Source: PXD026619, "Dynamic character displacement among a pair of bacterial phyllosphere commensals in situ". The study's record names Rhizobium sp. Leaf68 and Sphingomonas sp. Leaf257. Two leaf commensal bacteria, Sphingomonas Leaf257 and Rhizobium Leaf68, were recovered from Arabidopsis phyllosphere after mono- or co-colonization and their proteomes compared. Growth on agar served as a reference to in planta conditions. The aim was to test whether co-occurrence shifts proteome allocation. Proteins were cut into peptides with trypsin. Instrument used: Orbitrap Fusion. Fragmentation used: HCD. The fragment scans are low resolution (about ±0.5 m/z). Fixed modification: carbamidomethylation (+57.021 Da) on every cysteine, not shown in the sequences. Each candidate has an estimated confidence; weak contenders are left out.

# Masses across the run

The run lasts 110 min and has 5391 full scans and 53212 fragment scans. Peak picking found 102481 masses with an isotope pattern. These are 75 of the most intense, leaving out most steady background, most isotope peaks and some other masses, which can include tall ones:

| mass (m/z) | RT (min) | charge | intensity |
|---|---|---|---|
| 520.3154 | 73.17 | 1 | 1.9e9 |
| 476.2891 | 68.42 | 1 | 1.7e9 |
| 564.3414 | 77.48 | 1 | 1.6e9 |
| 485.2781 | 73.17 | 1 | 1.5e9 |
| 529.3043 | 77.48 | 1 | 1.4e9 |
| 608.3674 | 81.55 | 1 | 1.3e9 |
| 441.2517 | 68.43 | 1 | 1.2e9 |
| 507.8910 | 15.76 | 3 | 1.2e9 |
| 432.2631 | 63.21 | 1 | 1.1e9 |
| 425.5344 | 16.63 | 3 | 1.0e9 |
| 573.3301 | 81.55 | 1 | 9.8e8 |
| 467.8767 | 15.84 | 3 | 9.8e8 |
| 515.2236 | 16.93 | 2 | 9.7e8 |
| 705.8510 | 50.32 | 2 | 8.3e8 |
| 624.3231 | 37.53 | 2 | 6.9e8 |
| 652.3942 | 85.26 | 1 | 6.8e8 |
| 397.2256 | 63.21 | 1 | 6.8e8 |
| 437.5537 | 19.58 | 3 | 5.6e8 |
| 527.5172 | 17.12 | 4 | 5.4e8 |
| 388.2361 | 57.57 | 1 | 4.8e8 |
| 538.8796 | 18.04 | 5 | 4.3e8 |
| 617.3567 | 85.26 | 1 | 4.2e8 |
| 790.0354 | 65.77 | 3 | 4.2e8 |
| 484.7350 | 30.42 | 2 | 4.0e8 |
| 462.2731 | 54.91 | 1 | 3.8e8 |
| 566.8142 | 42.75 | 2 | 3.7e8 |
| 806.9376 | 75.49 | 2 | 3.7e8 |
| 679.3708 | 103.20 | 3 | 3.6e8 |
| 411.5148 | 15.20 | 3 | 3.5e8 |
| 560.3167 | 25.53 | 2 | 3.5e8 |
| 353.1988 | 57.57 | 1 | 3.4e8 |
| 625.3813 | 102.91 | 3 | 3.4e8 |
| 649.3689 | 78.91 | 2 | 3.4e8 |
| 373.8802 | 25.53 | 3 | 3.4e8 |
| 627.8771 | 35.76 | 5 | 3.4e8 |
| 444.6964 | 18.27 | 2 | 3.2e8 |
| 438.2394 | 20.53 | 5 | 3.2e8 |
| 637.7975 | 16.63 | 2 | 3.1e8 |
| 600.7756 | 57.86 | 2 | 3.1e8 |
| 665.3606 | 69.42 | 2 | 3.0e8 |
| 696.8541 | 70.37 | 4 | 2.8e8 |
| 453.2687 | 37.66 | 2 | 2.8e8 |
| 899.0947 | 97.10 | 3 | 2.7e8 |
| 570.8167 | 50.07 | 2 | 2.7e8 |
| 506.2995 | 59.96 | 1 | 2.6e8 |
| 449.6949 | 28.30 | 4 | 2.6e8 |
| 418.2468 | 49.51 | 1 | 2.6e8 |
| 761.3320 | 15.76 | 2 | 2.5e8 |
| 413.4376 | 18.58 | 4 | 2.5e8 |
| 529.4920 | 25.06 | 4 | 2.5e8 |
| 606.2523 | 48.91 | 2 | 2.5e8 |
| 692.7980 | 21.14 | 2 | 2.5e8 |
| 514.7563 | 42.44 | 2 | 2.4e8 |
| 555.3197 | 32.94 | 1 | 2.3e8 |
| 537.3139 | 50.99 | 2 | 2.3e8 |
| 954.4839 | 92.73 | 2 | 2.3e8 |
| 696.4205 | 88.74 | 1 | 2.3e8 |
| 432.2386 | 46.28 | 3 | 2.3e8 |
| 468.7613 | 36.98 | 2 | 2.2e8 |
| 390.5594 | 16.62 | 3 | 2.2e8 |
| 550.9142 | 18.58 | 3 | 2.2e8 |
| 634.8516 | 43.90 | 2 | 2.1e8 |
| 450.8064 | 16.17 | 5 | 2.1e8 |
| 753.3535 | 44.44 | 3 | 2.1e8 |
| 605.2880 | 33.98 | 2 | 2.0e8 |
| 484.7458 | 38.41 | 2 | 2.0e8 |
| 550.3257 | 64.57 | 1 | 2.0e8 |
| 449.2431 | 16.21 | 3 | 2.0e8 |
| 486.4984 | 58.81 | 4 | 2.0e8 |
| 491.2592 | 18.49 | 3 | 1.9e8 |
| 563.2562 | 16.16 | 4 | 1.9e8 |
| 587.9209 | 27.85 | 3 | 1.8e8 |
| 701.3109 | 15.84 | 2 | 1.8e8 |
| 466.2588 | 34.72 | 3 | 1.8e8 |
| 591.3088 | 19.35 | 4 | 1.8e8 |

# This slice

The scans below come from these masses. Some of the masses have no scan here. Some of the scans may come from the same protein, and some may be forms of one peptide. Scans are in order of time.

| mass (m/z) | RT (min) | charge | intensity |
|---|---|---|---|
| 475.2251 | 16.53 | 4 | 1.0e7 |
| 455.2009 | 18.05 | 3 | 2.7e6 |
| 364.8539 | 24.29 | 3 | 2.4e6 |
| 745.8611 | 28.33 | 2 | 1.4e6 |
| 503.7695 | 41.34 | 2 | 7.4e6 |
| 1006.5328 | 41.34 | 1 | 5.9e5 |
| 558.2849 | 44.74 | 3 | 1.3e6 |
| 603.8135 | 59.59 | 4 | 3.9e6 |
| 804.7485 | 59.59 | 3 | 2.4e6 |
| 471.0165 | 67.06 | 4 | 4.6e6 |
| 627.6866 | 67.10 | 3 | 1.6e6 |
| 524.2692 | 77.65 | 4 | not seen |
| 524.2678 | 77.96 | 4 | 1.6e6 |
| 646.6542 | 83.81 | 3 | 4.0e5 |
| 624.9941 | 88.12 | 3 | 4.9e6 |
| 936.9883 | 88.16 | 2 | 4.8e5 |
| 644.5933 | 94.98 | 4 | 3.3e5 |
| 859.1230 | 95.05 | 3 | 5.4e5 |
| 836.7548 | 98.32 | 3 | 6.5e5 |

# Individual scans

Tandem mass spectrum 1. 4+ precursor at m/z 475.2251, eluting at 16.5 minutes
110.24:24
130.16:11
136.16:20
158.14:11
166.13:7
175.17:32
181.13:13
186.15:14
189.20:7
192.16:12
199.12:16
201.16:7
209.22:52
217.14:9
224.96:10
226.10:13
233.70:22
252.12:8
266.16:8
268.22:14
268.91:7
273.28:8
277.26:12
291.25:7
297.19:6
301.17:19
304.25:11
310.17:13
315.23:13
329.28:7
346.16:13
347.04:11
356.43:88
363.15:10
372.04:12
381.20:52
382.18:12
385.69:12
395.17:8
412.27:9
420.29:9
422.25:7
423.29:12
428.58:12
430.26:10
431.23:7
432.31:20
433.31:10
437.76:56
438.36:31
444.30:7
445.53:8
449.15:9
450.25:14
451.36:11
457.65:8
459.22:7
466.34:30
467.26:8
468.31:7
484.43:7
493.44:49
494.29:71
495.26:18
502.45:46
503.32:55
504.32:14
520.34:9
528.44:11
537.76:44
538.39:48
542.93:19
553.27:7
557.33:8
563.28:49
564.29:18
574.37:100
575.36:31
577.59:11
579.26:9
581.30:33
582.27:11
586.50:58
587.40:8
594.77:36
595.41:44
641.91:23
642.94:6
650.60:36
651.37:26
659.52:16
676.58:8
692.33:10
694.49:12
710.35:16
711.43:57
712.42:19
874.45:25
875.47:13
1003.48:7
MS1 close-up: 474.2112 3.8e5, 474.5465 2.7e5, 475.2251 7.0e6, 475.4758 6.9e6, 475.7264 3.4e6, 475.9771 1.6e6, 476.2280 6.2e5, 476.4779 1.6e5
Ion assignments: y5 = 574.37 | y6^2 = 356.43 | b5 = 494.29 | y6 = 711.43 | y7^2 = 437.76 | y4 = 503.32 | b4 = 381.20 | b2 = 209.22 | b6-18 = 563.28 | y8^2 = 502.45 | y9^2 = 537.76 | b6 = 581.30 | y1 = 175.17 | y5 isotope = 575.36 | y7 = 874.45 | immonium H = 110.24 | immonium Y = 136.16 | y3 = 432.31 | y6 isotope = 712.42 | b6-18 isotope = 564.29 | b5 isotope = 495.26 | b7 = 710.35 | y11^2 = 659.52 | y4 isotope = 504.32 | y7 isotope = 875.47 | a2 = 181.13 | b4 isotope = 382.18 | y2 = 304.25 | y1-17 = 158.14 | b6 isotope = 582.27 | b4-18 = 363.15 | b7-18 = 692.33 | y5-17 = 557.33 | b3 = 266.16 | y8 = 1003.48 | b6^2 = 291.25 | a6 = 553.27
Peptide: AHGDLSENAEYHAAKER 0.99
From: Transcription elongation factor GreA (greA, A0ABU5LNF1, Sphingomonas sanguinis)

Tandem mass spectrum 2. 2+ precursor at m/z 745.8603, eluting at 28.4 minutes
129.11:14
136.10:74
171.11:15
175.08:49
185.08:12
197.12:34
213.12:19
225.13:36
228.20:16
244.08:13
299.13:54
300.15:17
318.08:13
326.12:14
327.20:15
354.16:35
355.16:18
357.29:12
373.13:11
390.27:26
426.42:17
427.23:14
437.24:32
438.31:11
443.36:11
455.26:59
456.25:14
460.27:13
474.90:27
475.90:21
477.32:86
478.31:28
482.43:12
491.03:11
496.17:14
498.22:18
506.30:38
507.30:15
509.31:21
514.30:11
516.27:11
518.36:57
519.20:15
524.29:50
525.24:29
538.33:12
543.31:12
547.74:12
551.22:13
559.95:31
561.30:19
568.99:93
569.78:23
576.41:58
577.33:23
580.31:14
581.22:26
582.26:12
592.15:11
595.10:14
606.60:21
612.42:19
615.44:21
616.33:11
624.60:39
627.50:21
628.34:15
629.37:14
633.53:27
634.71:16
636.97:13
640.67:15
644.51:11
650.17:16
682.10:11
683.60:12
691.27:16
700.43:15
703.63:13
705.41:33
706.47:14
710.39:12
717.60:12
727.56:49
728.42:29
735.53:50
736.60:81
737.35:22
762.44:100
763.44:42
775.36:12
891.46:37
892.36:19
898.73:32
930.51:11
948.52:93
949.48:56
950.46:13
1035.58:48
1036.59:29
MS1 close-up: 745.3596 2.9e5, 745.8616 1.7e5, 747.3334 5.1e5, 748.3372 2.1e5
Ion assignments: no assignments
Peptide: unidentified

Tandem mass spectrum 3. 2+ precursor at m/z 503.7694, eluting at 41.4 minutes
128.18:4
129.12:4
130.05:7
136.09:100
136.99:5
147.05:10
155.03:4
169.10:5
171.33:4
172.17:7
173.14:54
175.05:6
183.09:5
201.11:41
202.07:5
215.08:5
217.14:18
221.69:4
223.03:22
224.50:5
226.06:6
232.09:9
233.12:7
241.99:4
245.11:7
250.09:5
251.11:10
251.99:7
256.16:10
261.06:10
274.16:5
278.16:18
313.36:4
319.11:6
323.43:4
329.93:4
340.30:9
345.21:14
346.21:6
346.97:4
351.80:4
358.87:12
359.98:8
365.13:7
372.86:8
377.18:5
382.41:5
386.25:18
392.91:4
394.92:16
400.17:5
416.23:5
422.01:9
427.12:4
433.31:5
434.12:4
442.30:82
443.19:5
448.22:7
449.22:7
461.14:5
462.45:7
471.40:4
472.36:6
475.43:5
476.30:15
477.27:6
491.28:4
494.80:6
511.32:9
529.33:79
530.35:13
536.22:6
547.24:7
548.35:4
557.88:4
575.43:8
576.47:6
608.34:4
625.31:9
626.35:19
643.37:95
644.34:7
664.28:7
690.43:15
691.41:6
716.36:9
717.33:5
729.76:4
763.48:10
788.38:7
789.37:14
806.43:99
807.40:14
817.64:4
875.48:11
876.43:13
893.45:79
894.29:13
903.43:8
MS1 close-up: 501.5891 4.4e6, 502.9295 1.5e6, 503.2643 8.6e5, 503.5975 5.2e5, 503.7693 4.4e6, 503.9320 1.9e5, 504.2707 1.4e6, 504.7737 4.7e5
Ion assignments: immonium Y = 136.09 | y7 = 806.43 | y6 = 643.37 | y4 = 442.30 | y5 = 529.33 | y8 = 893.45 | a2 = 173.14 | b2 = 201.11 | y6-17 = 626.35 | y7-18^2 = 394.92 | y7 isotope = 807.40 | y7-17 = 789.37 | y3 = 345.21 | y8 isotope = 894.29 | y8-17 = 876.43 | y5 isotope = 530.35 | y8-18 = 875.48 | y2 = 232.09 | y5-18 = 511.32 | y6-18 = 625.31 | b5-18 = 547.24 | y7-18 = 788.38 | y1 = 175.05 | y4 isotope = 443.19 | b2-18 = 183.09 | y2-17 = 215.08 | b5-18 isotope = 548.35
Peptide: ISYNSPLGR 0.99
From: Transcription elongation factor GreA (greA, A0ABU5LNF1, Sphingomonas sanguinis)

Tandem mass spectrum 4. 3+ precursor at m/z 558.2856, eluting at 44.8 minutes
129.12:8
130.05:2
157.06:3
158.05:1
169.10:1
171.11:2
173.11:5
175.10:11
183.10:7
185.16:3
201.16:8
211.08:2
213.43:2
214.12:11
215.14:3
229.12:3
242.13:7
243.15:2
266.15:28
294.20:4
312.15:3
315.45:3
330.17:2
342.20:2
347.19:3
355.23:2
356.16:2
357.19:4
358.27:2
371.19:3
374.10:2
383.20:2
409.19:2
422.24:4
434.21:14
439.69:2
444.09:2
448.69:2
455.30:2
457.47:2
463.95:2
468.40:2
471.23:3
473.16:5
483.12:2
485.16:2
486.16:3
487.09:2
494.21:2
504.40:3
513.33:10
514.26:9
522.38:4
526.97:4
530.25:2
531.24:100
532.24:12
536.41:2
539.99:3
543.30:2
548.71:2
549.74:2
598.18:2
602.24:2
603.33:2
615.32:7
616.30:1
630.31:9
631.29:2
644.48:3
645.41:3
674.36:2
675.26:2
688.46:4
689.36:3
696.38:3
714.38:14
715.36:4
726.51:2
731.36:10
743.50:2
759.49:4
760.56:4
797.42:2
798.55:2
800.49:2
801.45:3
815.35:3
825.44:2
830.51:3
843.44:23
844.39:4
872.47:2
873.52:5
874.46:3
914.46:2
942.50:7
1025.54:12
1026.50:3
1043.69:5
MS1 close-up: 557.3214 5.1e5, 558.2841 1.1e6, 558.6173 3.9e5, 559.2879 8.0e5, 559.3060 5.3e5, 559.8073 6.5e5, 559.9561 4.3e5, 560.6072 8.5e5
Ion assignments: y5 = 531.24 | y5^2 = 266.15 | b7 = 843.44 | y4 = 434.21 | b6 = 714.38 | y5 isotope = 532.24 | b9-18 = 1025.54 | y1 = 175.10 | a2 = 214.12 | y7 = 731.36 | b9-18^2 or y5-18 = 513.33 | y6 = 630.31 | b5 = 615.32 | b8 = 942.50 | b2 = 242.13 | b9^2 = 522.38 | b3 = 357.19 | b6 isotope = 715.36 | b7^2 = 422.24 | b7 isotope = 844.39 | b4 = 486.16 | b6-18 = 696.38 | y3 = 347.19 | y8 = 830.51 | y6 isotope = 631.29 | b5 isotope = 616.30
Peptide: KLDEEVEVTVPSGDR 0.99
From: Transcription elongation factor GreA (greA, A0ABU5LNF1, Sphingomonas sanguinis)

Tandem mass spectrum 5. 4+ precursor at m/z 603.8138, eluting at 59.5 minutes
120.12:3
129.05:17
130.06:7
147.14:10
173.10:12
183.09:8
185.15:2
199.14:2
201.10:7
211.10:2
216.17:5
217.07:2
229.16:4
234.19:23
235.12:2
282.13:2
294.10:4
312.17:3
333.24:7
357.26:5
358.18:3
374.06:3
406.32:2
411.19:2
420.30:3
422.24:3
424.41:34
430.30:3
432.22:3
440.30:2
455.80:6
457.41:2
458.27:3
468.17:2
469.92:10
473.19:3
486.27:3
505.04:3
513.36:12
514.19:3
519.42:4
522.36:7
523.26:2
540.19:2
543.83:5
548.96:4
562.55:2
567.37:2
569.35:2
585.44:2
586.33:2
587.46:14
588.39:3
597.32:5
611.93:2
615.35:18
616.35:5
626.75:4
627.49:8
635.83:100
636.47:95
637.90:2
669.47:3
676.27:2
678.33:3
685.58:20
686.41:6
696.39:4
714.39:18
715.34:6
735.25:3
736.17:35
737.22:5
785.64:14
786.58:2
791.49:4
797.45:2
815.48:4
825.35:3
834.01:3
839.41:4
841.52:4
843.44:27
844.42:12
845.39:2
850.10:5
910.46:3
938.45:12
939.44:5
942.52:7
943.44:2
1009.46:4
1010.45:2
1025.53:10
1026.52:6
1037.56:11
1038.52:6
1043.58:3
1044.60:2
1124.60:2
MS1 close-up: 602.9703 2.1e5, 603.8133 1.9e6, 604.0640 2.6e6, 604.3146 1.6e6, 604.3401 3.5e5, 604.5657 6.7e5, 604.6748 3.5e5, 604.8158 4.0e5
Relative to scan 4, the neutral mass is about 739.39 Da heavier. Shared peaks include that scan's b3, b4, b5, b6, b7 and b8. Shifted by that mass, divided by the ion's charge: scan 4's y5^2 to 635.83 (y11^2 here).
Ion assignments: y11^2 = 635.83 | y13^2 = 736.17 | y11^3 = 424.41 | b7 = 843.44 | y2 = 234.19 | y12^2 = 685.58 | b6 = 714.39 | b5 = 615.35 | y1-18 = 129.05 | y10^2 = 587.46 | y14^2 = 785.64 | b7 isotope = 844.42 | b9-18^2 = 513.36 | b9-18 = 1025.53 | y1 = 147.14 | y3 = 333.24 | b8 = 942.52 | b6 isotope = 715.34 | y15^2 = 850.10 | b3 = 357.26 | y2-18 = 216.17 | b5-18 = 597.32 | b5 isotope = 616.35 | b6-18 = 696.39 | b9 = 1043.58 | b4 = 486.27 | y4 = 432.22 | b8 isotope = 943.44 | b9 isotope = 1044.60
Peptide: KLDEEVEVTVPSGDRYYVVSK 0.99
From: Transcription elongation factor GreA (greA, A0ABU5LNF1, Sphingomonas sanguinis)

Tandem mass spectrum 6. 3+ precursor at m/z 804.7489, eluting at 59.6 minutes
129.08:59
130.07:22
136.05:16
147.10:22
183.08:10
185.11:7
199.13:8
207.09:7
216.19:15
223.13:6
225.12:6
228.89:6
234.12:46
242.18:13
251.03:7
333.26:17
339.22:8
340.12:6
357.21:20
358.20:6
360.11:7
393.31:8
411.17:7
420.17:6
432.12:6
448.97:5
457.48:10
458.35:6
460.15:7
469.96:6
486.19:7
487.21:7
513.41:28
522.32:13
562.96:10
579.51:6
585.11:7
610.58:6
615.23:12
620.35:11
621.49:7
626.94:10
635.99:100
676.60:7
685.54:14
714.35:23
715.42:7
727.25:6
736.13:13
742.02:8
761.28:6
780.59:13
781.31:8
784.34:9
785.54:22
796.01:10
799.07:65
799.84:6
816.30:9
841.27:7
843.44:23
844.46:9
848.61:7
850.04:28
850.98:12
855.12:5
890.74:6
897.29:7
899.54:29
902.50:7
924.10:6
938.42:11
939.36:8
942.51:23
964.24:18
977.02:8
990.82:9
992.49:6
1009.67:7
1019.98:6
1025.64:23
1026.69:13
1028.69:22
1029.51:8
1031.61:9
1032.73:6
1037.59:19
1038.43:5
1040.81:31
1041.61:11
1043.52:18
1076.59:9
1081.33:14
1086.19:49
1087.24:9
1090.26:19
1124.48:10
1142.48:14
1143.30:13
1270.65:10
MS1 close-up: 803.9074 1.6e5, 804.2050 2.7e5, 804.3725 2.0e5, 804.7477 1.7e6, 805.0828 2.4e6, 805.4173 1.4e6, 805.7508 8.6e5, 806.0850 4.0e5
The same neutral mass as scan 5, in a different charge state and at about the same time. Recurring here: that scan's y1, y2, y3, y11^2, y12^2, y13^2, y14^2 and y15^2.
Ion assignments: y11^2 = 635.99 | precursor-18^3 = 799.07 | y1-18 = 129.08 | y19^2 = 1086.19 | y2 = 234.12 | b18^2 = 1040.81 | y16^2 = 899.54 | y15^2 = 850.04 | b6 = 714.35 | b7 = 843.44 | b8 = 942.51 | y18^2 = 1028.69 | y1 = 147.10 | y14^2 = 785.54 | b3 = 357.21 | b19^2 = 1090.26 | y17^2 = 964.24 | b9 = 1043.52 | y3 = 333.26 | immonium Y = 136.05 | y20^2 or b10 = 1142.48 | y12^2 = 685.54 | b9^2 = 522.32 | y13^2 = 736.13 | b2 = 242.18 | b5 = 615.23 | b11^2 = 620.35 | y11 = 1270.65 | b10-18^2 = 562.96 | y11-18^2 = 626.94 | b18-18^2 = 1031.61 | b7 isotope = 844.46 | b3-18 = 339.22 | b4 = 486.19 | b6 isotope = 715.42 | b3 isotope = 358.20 | b2-17 = 225.12
Peptide: KLDEEVEVTVPSGDRYYVVSK 0.99
From: Transcription elongation factor GreA (greA, A0ABU5LNF1, Sphingomonas sanguinis)

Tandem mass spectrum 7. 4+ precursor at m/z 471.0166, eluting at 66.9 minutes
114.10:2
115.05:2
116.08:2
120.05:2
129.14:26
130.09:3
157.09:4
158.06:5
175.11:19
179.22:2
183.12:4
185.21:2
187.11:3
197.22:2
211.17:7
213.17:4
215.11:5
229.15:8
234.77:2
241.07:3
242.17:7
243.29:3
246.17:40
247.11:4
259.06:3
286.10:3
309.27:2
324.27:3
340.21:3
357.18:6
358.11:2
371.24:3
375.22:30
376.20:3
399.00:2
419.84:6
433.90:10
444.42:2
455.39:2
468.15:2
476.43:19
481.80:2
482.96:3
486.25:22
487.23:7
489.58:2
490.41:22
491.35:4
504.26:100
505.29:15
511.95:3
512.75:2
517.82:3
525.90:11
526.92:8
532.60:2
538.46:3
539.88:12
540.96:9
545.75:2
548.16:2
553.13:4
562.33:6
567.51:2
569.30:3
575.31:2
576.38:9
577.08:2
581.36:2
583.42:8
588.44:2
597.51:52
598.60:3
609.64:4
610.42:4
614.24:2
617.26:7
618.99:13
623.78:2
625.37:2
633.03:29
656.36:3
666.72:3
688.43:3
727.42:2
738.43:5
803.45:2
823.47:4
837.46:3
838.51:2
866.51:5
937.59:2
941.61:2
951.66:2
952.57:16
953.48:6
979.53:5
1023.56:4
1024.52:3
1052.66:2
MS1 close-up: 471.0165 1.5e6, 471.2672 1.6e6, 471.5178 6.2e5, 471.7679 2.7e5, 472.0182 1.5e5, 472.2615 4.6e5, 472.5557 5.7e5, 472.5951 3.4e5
Ion assignments: y4 = 504.26 | b10^2 = 597.51 | y2 = 246.17 | y3 = 375.22 | b11^2 = 633.03 | b8^2 = 490.41 | y4-18 = 486.25 | y1 = 175.11 | y4 isotope = 505.29 | b9^2 = 539.88 | b7^2 = 433.90 | y2-17 = 229.15 | y5 = 617.26 | b2 = 242.17 | y3-18 = 357.18 | b7 = 866.51 | y1-17 = 158.06 | b8 = 979.53 | y1-18 = 157.09 | b3 = 371.24 | b5 = 656.36 | y3 isotope = 376.20 | y6 = 688.43 | y7 = 803.45 | y3-18 isotope = 358.11
Peptide: LKEERPLIVDAIEEAR 0.99
From: Transcription elongation factor GreA (greA, A0ABU5LNF1, Sphingomonas sanguinis)

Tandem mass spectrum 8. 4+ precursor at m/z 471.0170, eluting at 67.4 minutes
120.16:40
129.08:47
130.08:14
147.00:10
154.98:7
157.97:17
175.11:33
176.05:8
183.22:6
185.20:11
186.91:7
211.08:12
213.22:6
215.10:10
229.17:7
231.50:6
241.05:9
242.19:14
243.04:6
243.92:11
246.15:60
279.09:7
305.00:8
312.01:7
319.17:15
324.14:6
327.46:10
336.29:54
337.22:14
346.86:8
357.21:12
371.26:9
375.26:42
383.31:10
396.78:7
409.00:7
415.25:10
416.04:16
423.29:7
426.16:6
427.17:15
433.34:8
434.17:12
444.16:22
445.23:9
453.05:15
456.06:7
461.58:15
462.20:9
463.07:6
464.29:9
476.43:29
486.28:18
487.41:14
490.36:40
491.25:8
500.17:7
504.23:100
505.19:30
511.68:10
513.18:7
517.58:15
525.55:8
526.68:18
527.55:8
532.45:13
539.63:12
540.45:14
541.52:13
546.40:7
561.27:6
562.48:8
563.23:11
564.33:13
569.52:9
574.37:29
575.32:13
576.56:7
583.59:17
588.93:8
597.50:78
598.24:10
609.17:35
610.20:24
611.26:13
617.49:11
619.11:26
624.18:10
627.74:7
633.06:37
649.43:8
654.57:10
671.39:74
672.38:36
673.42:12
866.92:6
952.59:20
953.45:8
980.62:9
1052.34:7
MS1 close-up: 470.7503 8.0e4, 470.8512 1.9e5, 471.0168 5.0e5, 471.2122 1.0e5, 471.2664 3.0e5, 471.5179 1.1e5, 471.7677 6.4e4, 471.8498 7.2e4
Same precursor as scan 7 and at about the same time. Shared peaks include that scan's b8^2, b10^2, b11^2, y1, y2, y3, y4 and y5.
Ion assignments: y4 = 504.23 | b10^2 = 597.50 | y2 = 246.15 | y3 = 375.26 | b8^2 = 490.36 | b11^2 = 633.06 | y1 = 175.11 | y4 isotope = 505.19 | b2 = 242.19 | y3-18 = 357.21 | y5 = 617.49 | b3 = 371.26 | b4 = 500.17 | y2-17 = 229.17
Peptide: LKEERPLIVDAIEEAR 0.99
From: Transcription elongation factor GreA (greA, A0ABU5LNF1, Sphingomonas sanguinis)

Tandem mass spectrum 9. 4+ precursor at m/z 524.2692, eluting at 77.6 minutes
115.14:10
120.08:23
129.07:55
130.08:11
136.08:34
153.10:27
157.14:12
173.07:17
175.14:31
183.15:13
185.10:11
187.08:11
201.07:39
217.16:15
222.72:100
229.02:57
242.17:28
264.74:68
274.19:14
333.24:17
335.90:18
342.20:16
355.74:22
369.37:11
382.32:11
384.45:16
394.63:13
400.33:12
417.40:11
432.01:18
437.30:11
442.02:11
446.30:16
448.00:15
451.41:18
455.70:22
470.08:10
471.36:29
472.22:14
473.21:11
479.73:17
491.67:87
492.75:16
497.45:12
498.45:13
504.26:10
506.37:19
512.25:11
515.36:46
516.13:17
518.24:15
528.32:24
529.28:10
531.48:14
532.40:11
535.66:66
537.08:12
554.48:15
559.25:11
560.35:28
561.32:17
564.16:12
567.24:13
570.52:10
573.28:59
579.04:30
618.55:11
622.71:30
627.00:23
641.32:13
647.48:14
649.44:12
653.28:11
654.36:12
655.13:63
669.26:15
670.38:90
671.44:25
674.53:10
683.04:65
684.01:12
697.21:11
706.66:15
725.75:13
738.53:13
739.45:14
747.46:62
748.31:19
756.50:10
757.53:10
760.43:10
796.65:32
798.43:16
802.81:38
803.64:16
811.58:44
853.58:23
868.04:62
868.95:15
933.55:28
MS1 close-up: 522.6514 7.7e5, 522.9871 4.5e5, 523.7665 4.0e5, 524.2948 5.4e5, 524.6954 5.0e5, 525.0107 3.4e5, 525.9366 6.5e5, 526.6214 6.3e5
Ion assignments: y3^2 = 222.72 | y11^2 = 683.04 | y14^2 = 868.04 | y12^2 = 747.46 | b2 = 229.02 | y8^2 = 515.36 | y13^2 = 811.58 | a2 = 201.07 | immonium Y = 136.08 | y1 = 175.14 | y14^3 = 579.04 | y15^3 = 622.71 | y15^2 = 933.55 | y4 = 559.25
Peptide: MPMLQEGYDKLTQDLRR 0.99
From: Transcription elongation factor GreA (greA, A0ABU5LNF1, Sphingomonas sanguinis)

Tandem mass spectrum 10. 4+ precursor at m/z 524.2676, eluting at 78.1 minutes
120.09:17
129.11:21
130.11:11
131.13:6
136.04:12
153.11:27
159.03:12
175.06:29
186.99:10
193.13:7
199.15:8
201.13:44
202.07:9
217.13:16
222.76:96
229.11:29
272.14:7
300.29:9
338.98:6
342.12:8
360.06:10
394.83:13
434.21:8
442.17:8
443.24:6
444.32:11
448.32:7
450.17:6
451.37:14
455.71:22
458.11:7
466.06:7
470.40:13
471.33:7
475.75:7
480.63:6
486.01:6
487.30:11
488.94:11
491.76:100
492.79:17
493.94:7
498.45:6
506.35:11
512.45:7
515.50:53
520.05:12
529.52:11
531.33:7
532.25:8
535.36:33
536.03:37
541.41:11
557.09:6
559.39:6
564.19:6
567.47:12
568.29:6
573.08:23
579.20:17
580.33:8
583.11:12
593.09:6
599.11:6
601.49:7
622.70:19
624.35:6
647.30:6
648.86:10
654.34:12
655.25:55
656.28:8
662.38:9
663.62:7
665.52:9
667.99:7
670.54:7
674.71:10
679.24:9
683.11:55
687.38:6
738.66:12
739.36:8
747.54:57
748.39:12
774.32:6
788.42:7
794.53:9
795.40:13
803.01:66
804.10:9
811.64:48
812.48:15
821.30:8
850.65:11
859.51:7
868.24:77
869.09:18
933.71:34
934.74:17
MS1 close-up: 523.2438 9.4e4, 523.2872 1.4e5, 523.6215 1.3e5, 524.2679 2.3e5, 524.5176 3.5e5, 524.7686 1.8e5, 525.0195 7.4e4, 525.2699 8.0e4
The same precursor as scan 9 and at about the same time. Shared peaks include that scan's y4, y8^2, y11^2, y12^2, y13^2, y14^2, y14^3 and y15^2.
Ion assignments: y3^2 = 222.76 | y14^2 = 868.24 | y12^2 = 747.54 | y11^2 = 683.11 | y16^3 = 655.25 | y8^2 = 515.50 | y13^2 = 811.64 | a2 = 201.13 | y15^2 = 933.71 | b2 = 229.11 | y1 = 175.06 | y9^2 = 573.08 | y14^3 = 579.20 | y7^2 = 451.37 | precursor-18^4 = 520.05 | immonium Y = 136.04 | y4-18 or y13^3 = 541.41 | y3 = 444.32 | b3 = 360.06 | b3-18 = 342.12 | b8^2 = 475.75 | y6 = 788.42 | y5 = 687.38 | y4 = 559.39
Peptide: MPMLQEGYDKLTQDLRR 0.99
From: Transcription elongation factor GreA (greA, A0ABU5LNF1, Sphingomonas sanguinis)

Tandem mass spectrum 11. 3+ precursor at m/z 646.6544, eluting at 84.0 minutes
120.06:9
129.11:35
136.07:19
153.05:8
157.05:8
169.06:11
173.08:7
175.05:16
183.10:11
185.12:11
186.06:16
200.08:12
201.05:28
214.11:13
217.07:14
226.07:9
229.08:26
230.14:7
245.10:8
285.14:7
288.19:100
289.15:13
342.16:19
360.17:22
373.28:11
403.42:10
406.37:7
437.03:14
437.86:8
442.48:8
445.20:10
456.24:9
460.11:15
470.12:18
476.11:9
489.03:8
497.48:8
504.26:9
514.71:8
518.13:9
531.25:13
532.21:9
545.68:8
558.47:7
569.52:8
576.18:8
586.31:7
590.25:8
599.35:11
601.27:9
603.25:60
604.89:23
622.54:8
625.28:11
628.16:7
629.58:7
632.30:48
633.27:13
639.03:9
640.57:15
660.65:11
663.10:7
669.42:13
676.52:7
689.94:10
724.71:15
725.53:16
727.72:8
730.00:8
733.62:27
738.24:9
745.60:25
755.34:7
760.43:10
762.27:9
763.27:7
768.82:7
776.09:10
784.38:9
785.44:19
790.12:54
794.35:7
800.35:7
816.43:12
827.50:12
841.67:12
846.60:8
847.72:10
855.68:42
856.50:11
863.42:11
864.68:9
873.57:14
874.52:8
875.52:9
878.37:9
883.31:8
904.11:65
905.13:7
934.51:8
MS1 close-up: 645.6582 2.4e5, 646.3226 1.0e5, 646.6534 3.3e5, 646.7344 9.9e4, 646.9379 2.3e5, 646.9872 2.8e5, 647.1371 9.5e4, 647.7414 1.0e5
Relative to scan 10, this peptide measures about 156.10 Da lighter. Shared peaks include scan 10's b2, b3 and y1. Shifted by that mass, divided by the ion's charge: that scan's y3 to 288.19 (y2 here), y5 to 531.25 (y4 here), y6 to 632.30 (y5 here), y11^2 to 604.89 (y10^2 here), y12^2 to 669.42 (y11^2 here).
Ion assignments: y2 = 288.19 | y15^2 = 904.11 | y15^3 = 603.25 | y13^2 = 790.12 | y5 = 632.30 | y14^2 = 855.68 | a2 = 201.05 | y12^2 = 733.62 | b2 = 229.08 | y10^2 = 604.89 | b3 = 360.17 | immonium Y = 136.07 | b3-18 = 342.16 | y1 = 175.05 | y7 or b15-18^2 = 873.57 | y5 isotope = 633.27 | y4 = 531.25 | y11^2 = 669.42 | b5 = 601.27 | y1-18 = 157.05 | y14-18^2 = 846.60 | b13^2 = 768.82
Peptide: MPMLQEGYDKLTQDLR 0.99
From: Transcription elongation factor GreA (greA, A0ABU5LNF1, Sphingomonas sanguinis)

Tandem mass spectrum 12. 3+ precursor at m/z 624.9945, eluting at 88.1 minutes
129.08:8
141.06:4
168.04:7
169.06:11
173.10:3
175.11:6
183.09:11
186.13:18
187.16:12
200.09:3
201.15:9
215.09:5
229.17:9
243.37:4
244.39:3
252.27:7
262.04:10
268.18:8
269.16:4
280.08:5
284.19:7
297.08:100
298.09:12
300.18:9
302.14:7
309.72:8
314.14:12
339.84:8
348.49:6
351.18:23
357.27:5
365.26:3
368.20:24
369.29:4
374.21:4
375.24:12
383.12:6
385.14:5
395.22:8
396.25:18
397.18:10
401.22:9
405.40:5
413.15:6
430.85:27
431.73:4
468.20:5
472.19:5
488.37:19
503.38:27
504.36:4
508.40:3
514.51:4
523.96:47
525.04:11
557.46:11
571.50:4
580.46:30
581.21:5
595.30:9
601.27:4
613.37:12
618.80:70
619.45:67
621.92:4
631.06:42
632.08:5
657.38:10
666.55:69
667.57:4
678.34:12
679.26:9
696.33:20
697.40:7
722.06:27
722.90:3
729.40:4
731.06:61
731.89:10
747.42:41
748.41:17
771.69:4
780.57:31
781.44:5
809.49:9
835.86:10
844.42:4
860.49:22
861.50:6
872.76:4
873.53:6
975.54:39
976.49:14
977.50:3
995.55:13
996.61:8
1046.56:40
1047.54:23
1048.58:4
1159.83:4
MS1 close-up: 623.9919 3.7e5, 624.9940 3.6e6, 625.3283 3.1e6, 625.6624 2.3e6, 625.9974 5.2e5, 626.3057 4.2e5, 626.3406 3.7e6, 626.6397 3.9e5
Ion assignments: y12^2 = 666.55 | y13^2 = 731.06 | y9^2 = 523.96 | y11^2 = 631.06 | y6 = 747.42 | y9 = 1046.56 | y8 = 975.54 | y14^2 = 780.57 | y10^2 = 580.46 | y13-18^2 = 722.06 | y7^2 = 430.85 | y4 = 503.38 | y9 isotope = 1047.54 | y7 = 860.49 | b7-18 = 696.33 | y8^2 = 488.37 | b4-17 = 396.25 | b2 = 186.13 | y6 isotope = 748.41 | y8 isotope = 976.49 | b10-18 = 995.55 | b6 = 613.37 | y3 = 375.24 | b3 = 314.14 | b2-17 = 169.06 | y12-18^2 = 657.38 | y2 = 262.04 | b6-18 = 595.30 | b8-18 = 809.49 | b10-18 isotope = 996.61 | y5^2 = 309.72 | b4-18 = 395.22 | b4 = 413.15 | y1 = 175.11 | y7 isotope = 861.50 | y3-18 = 357.27 | y4 isotope = 504.36 | y6-18 = 729.40 | y15^2 = 844.42 | y6^2 = 374.21
Peptide: QGQVEATIADIEDKLSR 0.99
From: Transcription elongation factor GreA (greA, A0ABU5LNF1, Sphingomonas sanguinis)

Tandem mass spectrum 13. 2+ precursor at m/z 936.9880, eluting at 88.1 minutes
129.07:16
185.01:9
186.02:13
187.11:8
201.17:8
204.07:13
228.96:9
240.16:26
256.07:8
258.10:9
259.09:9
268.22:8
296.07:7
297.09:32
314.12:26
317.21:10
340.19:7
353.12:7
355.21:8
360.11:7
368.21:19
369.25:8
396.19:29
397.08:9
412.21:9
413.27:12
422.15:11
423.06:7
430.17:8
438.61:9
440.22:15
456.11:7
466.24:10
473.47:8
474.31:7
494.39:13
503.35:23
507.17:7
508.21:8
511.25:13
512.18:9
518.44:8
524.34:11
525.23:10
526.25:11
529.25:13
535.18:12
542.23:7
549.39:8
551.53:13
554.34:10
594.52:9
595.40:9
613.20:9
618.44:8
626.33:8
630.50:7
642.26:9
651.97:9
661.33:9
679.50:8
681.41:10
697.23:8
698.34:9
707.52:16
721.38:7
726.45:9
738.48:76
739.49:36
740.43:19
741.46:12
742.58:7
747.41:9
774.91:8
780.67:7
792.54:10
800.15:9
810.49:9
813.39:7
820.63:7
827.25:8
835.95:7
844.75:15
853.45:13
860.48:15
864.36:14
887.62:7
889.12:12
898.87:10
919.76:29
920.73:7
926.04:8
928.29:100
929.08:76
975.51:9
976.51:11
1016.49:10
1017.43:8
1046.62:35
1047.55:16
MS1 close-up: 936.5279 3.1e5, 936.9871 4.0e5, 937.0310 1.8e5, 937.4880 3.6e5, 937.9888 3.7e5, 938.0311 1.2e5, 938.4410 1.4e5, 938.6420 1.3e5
Same neutral mass as scan 12, at another charge and at about the same time. Shared peaks include that scan's b3, b4, b6, y4, y6, y7, y8 and y9.
Ion assignments: precursor-18^2 = 928.29 | y9 = 1046.62 | b3-17 = 297.09 | b4-17 = 396.19 | b3 = 314.12 | y4 = 503.35 | y9 isotope = 1047.55 | y7 = 860.48 | b2 = 186.02 | b4 = 413.27 | y6 = 747.41 | y8 = 975.51 | b6 = 613.20 | b4-17 isotope = 397.08 | b7-17 = 697.23 | y5 = 618.44 | b5 = 542.23 | b3-18 = 296.07
Peptide: QGQVEATIADIEDKLSR 0.99
From: Transcription elongation factor GreA (greA, A0ABU5LNF1, Sphingomonas sanguinis)

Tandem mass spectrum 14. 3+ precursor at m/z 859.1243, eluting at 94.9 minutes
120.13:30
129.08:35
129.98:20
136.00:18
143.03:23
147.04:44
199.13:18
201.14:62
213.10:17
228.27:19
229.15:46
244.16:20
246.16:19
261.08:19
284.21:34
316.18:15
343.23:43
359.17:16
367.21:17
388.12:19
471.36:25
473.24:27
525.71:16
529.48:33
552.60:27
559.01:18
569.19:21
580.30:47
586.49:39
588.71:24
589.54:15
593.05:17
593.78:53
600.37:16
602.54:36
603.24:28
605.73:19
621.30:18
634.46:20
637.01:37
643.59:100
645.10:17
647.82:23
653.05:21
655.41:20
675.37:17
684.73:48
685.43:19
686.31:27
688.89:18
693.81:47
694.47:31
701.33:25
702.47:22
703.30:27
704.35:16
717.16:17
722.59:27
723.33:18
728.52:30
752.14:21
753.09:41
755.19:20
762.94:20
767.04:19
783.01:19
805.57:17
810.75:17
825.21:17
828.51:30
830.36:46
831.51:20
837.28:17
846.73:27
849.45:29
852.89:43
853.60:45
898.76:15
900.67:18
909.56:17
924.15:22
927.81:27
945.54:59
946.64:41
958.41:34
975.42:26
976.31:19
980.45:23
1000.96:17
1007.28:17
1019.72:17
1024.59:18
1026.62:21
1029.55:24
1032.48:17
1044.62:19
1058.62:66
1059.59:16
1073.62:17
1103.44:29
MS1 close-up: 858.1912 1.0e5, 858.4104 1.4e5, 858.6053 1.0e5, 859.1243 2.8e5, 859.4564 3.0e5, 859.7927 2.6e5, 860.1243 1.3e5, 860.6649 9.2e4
Ion assignments: y9 = 1058.62 | a2 = 201.14 | y8 = 945.54 | b2 = 229.15 | y7 = 830.36 | y1 = 147.04 | y3 = 343.23 | y8 isotope = 946.64 | y5 = 586.49 | y11^2 = 637.01 | y1-18 = 129.08 | b8 = 828.51 | immonium F = 120.13 | y6 = 701.33 | y4 = 471.36 | y17^2 = 924.15 | y7 isotope = 831.51 | y2 = 246.16 | y9 isotope = 1059.59 | b3 = 316.18
Peptide: DLSGDKIVFGATVTLLDEDDKPVK 0.99
From: Transcription elongation factor GreA (greA, A0ABU5LNF1, Sphingomonas sanguinis)

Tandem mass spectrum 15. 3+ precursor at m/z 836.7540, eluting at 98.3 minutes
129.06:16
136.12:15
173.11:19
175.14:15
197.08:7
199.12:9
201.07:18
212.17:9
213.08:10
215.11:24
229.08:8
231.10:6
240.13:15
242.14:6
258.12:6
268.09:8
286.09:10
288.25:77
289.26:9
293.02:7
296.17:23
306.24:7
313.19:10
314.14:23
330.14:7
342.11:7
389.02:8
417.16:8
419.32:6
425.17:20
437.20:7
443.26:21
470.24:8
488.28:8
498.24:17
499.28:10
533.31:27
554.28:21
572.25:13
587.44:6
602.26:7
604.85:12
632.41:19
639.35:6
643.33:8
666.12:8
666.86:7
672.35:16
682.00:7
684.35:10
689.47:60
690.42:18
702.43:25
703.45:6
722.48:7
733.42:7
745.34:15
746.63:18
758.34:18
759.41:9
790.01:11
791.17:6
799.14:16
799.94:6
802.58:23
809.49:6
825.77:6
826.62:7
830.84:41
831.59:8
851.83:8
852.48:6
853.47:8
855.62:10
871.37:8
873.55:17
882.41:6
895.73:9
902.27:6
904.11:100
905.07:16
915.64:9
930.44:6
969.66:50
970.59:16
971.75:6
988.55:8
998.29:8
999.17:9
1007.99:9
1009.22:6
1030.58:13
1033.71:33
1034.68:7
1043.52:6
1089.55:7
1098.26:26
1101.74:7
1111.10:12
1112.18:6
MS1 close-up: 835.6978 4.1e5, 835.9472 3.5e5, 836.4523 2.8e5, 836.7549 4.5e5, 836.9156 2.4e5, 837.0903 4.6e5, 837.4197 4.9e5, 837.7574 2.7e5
Relative to scan 11, this peptide measures about 570.30 Da heavier. Shared peaks include that scan's y1, y2, y5, y10^2, y12^2, y13^2, y14^2 and y15^2. Moved by the same mass: that scan's b3 to 930.44 (b8 here).
Ion assignments: y15^2 = 904.11 | y2 = 288.25 | y17^3 = 689.47 | y16^2 = 969.66 | precursor-18^3 = 830.84 | y17^2 = 1033.71 | y18^2 = 1098.26 | b6 = 702.43 | b2 = 215.11 | b3 = 314.14 | b3-18 = 296.17 | b4 = 443.26 | b5-17 = 554.28 | y5 = 632.41 | y7 = 873.55 | immonium Y = 136.12 | y6 = 745.34 | y1 = 175.14 | y10^2 = 604.85 | b19^2 = 1111.10 | y13^2 = 790.01 | y14^2 = 855.62 | b6-18 = 684.35 | y8 = 988.55 | y12^2 = 733.42 | b2-18 = 197.08 | b8 = 930.44 | b9 = 1043.52 | b6 isotope = 703.45 | b15^2 = 882.41
Peptide: [Acetyl]-ATVEKMPMLQEGYDKLTQDLR 0.99
From: Transcription elongation factor GreA (greA, A0ABU5LNF1, Sphingomonas sanguinis)

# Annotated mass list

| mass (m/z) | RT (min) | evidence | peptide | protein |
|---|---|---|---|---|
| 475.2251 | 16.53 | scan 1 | AHGDLSENAEYHAAKER | greA |
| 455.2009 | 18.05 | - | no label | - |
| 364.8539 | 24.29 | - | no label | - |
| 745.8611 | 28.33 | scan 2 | no label | - |
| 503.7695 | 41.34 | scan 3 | ISYNSPLGR | greA |
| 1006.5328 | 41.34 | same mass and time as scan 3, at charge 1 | ISYNSPLGR | greA |
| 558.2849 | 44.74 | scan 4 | KLDEEVEVTVPSGDR | greA |
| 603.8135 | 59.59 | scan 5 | KLDEEVEVTVPSGDRYYVVSK | greA |
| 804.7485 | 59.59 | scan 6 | KLDEEVEVTVPSGDRYYVVSK | greA |
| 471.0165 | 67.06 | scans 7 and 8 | LKEERPLIVDAIEEAR | greA |
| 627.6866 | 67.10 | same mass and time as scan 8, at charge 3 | LKEERPLIVDAIEEAR | greA |
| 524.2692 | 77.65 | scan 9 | MPMLQEGYDKLTQDLRR | greA |
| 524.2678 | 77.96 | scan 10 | MPMLQEGYDKLTQDLRR | greA |
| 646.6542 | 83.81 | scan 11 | MPMLQEGYDKLTQDLR | greA |
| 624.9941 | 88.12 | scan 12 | QGQVEATIADIEDKLSR | greA |
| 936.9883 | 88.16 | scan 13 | QGQVEATIADIEDKLSR | greA |
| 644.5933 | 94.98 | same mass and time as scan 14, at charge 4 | DLSGDKIVFGATVTLLDEDDKPVK | greA |
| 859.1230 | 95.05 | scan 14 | DLSGDKIVFGATVTLLDEDDKPVK | greA |
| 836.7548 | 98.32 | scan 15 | [Acetyl]-ATVEKMPMLQEGYDKLTQDLR | greA |

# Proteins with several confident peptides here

- Scans 1, 3, 4, 5, 6, 7, 8, 9, 10, 11, 12, 13, 14 and 15: 10 peptides of Transcription elongation factor GreA (greA, A0ABU5LNF1, Sphingomonas sanguinis). These scans cover residues 2-73, 81-104, 120-128 and 134-154 of its 158 residues.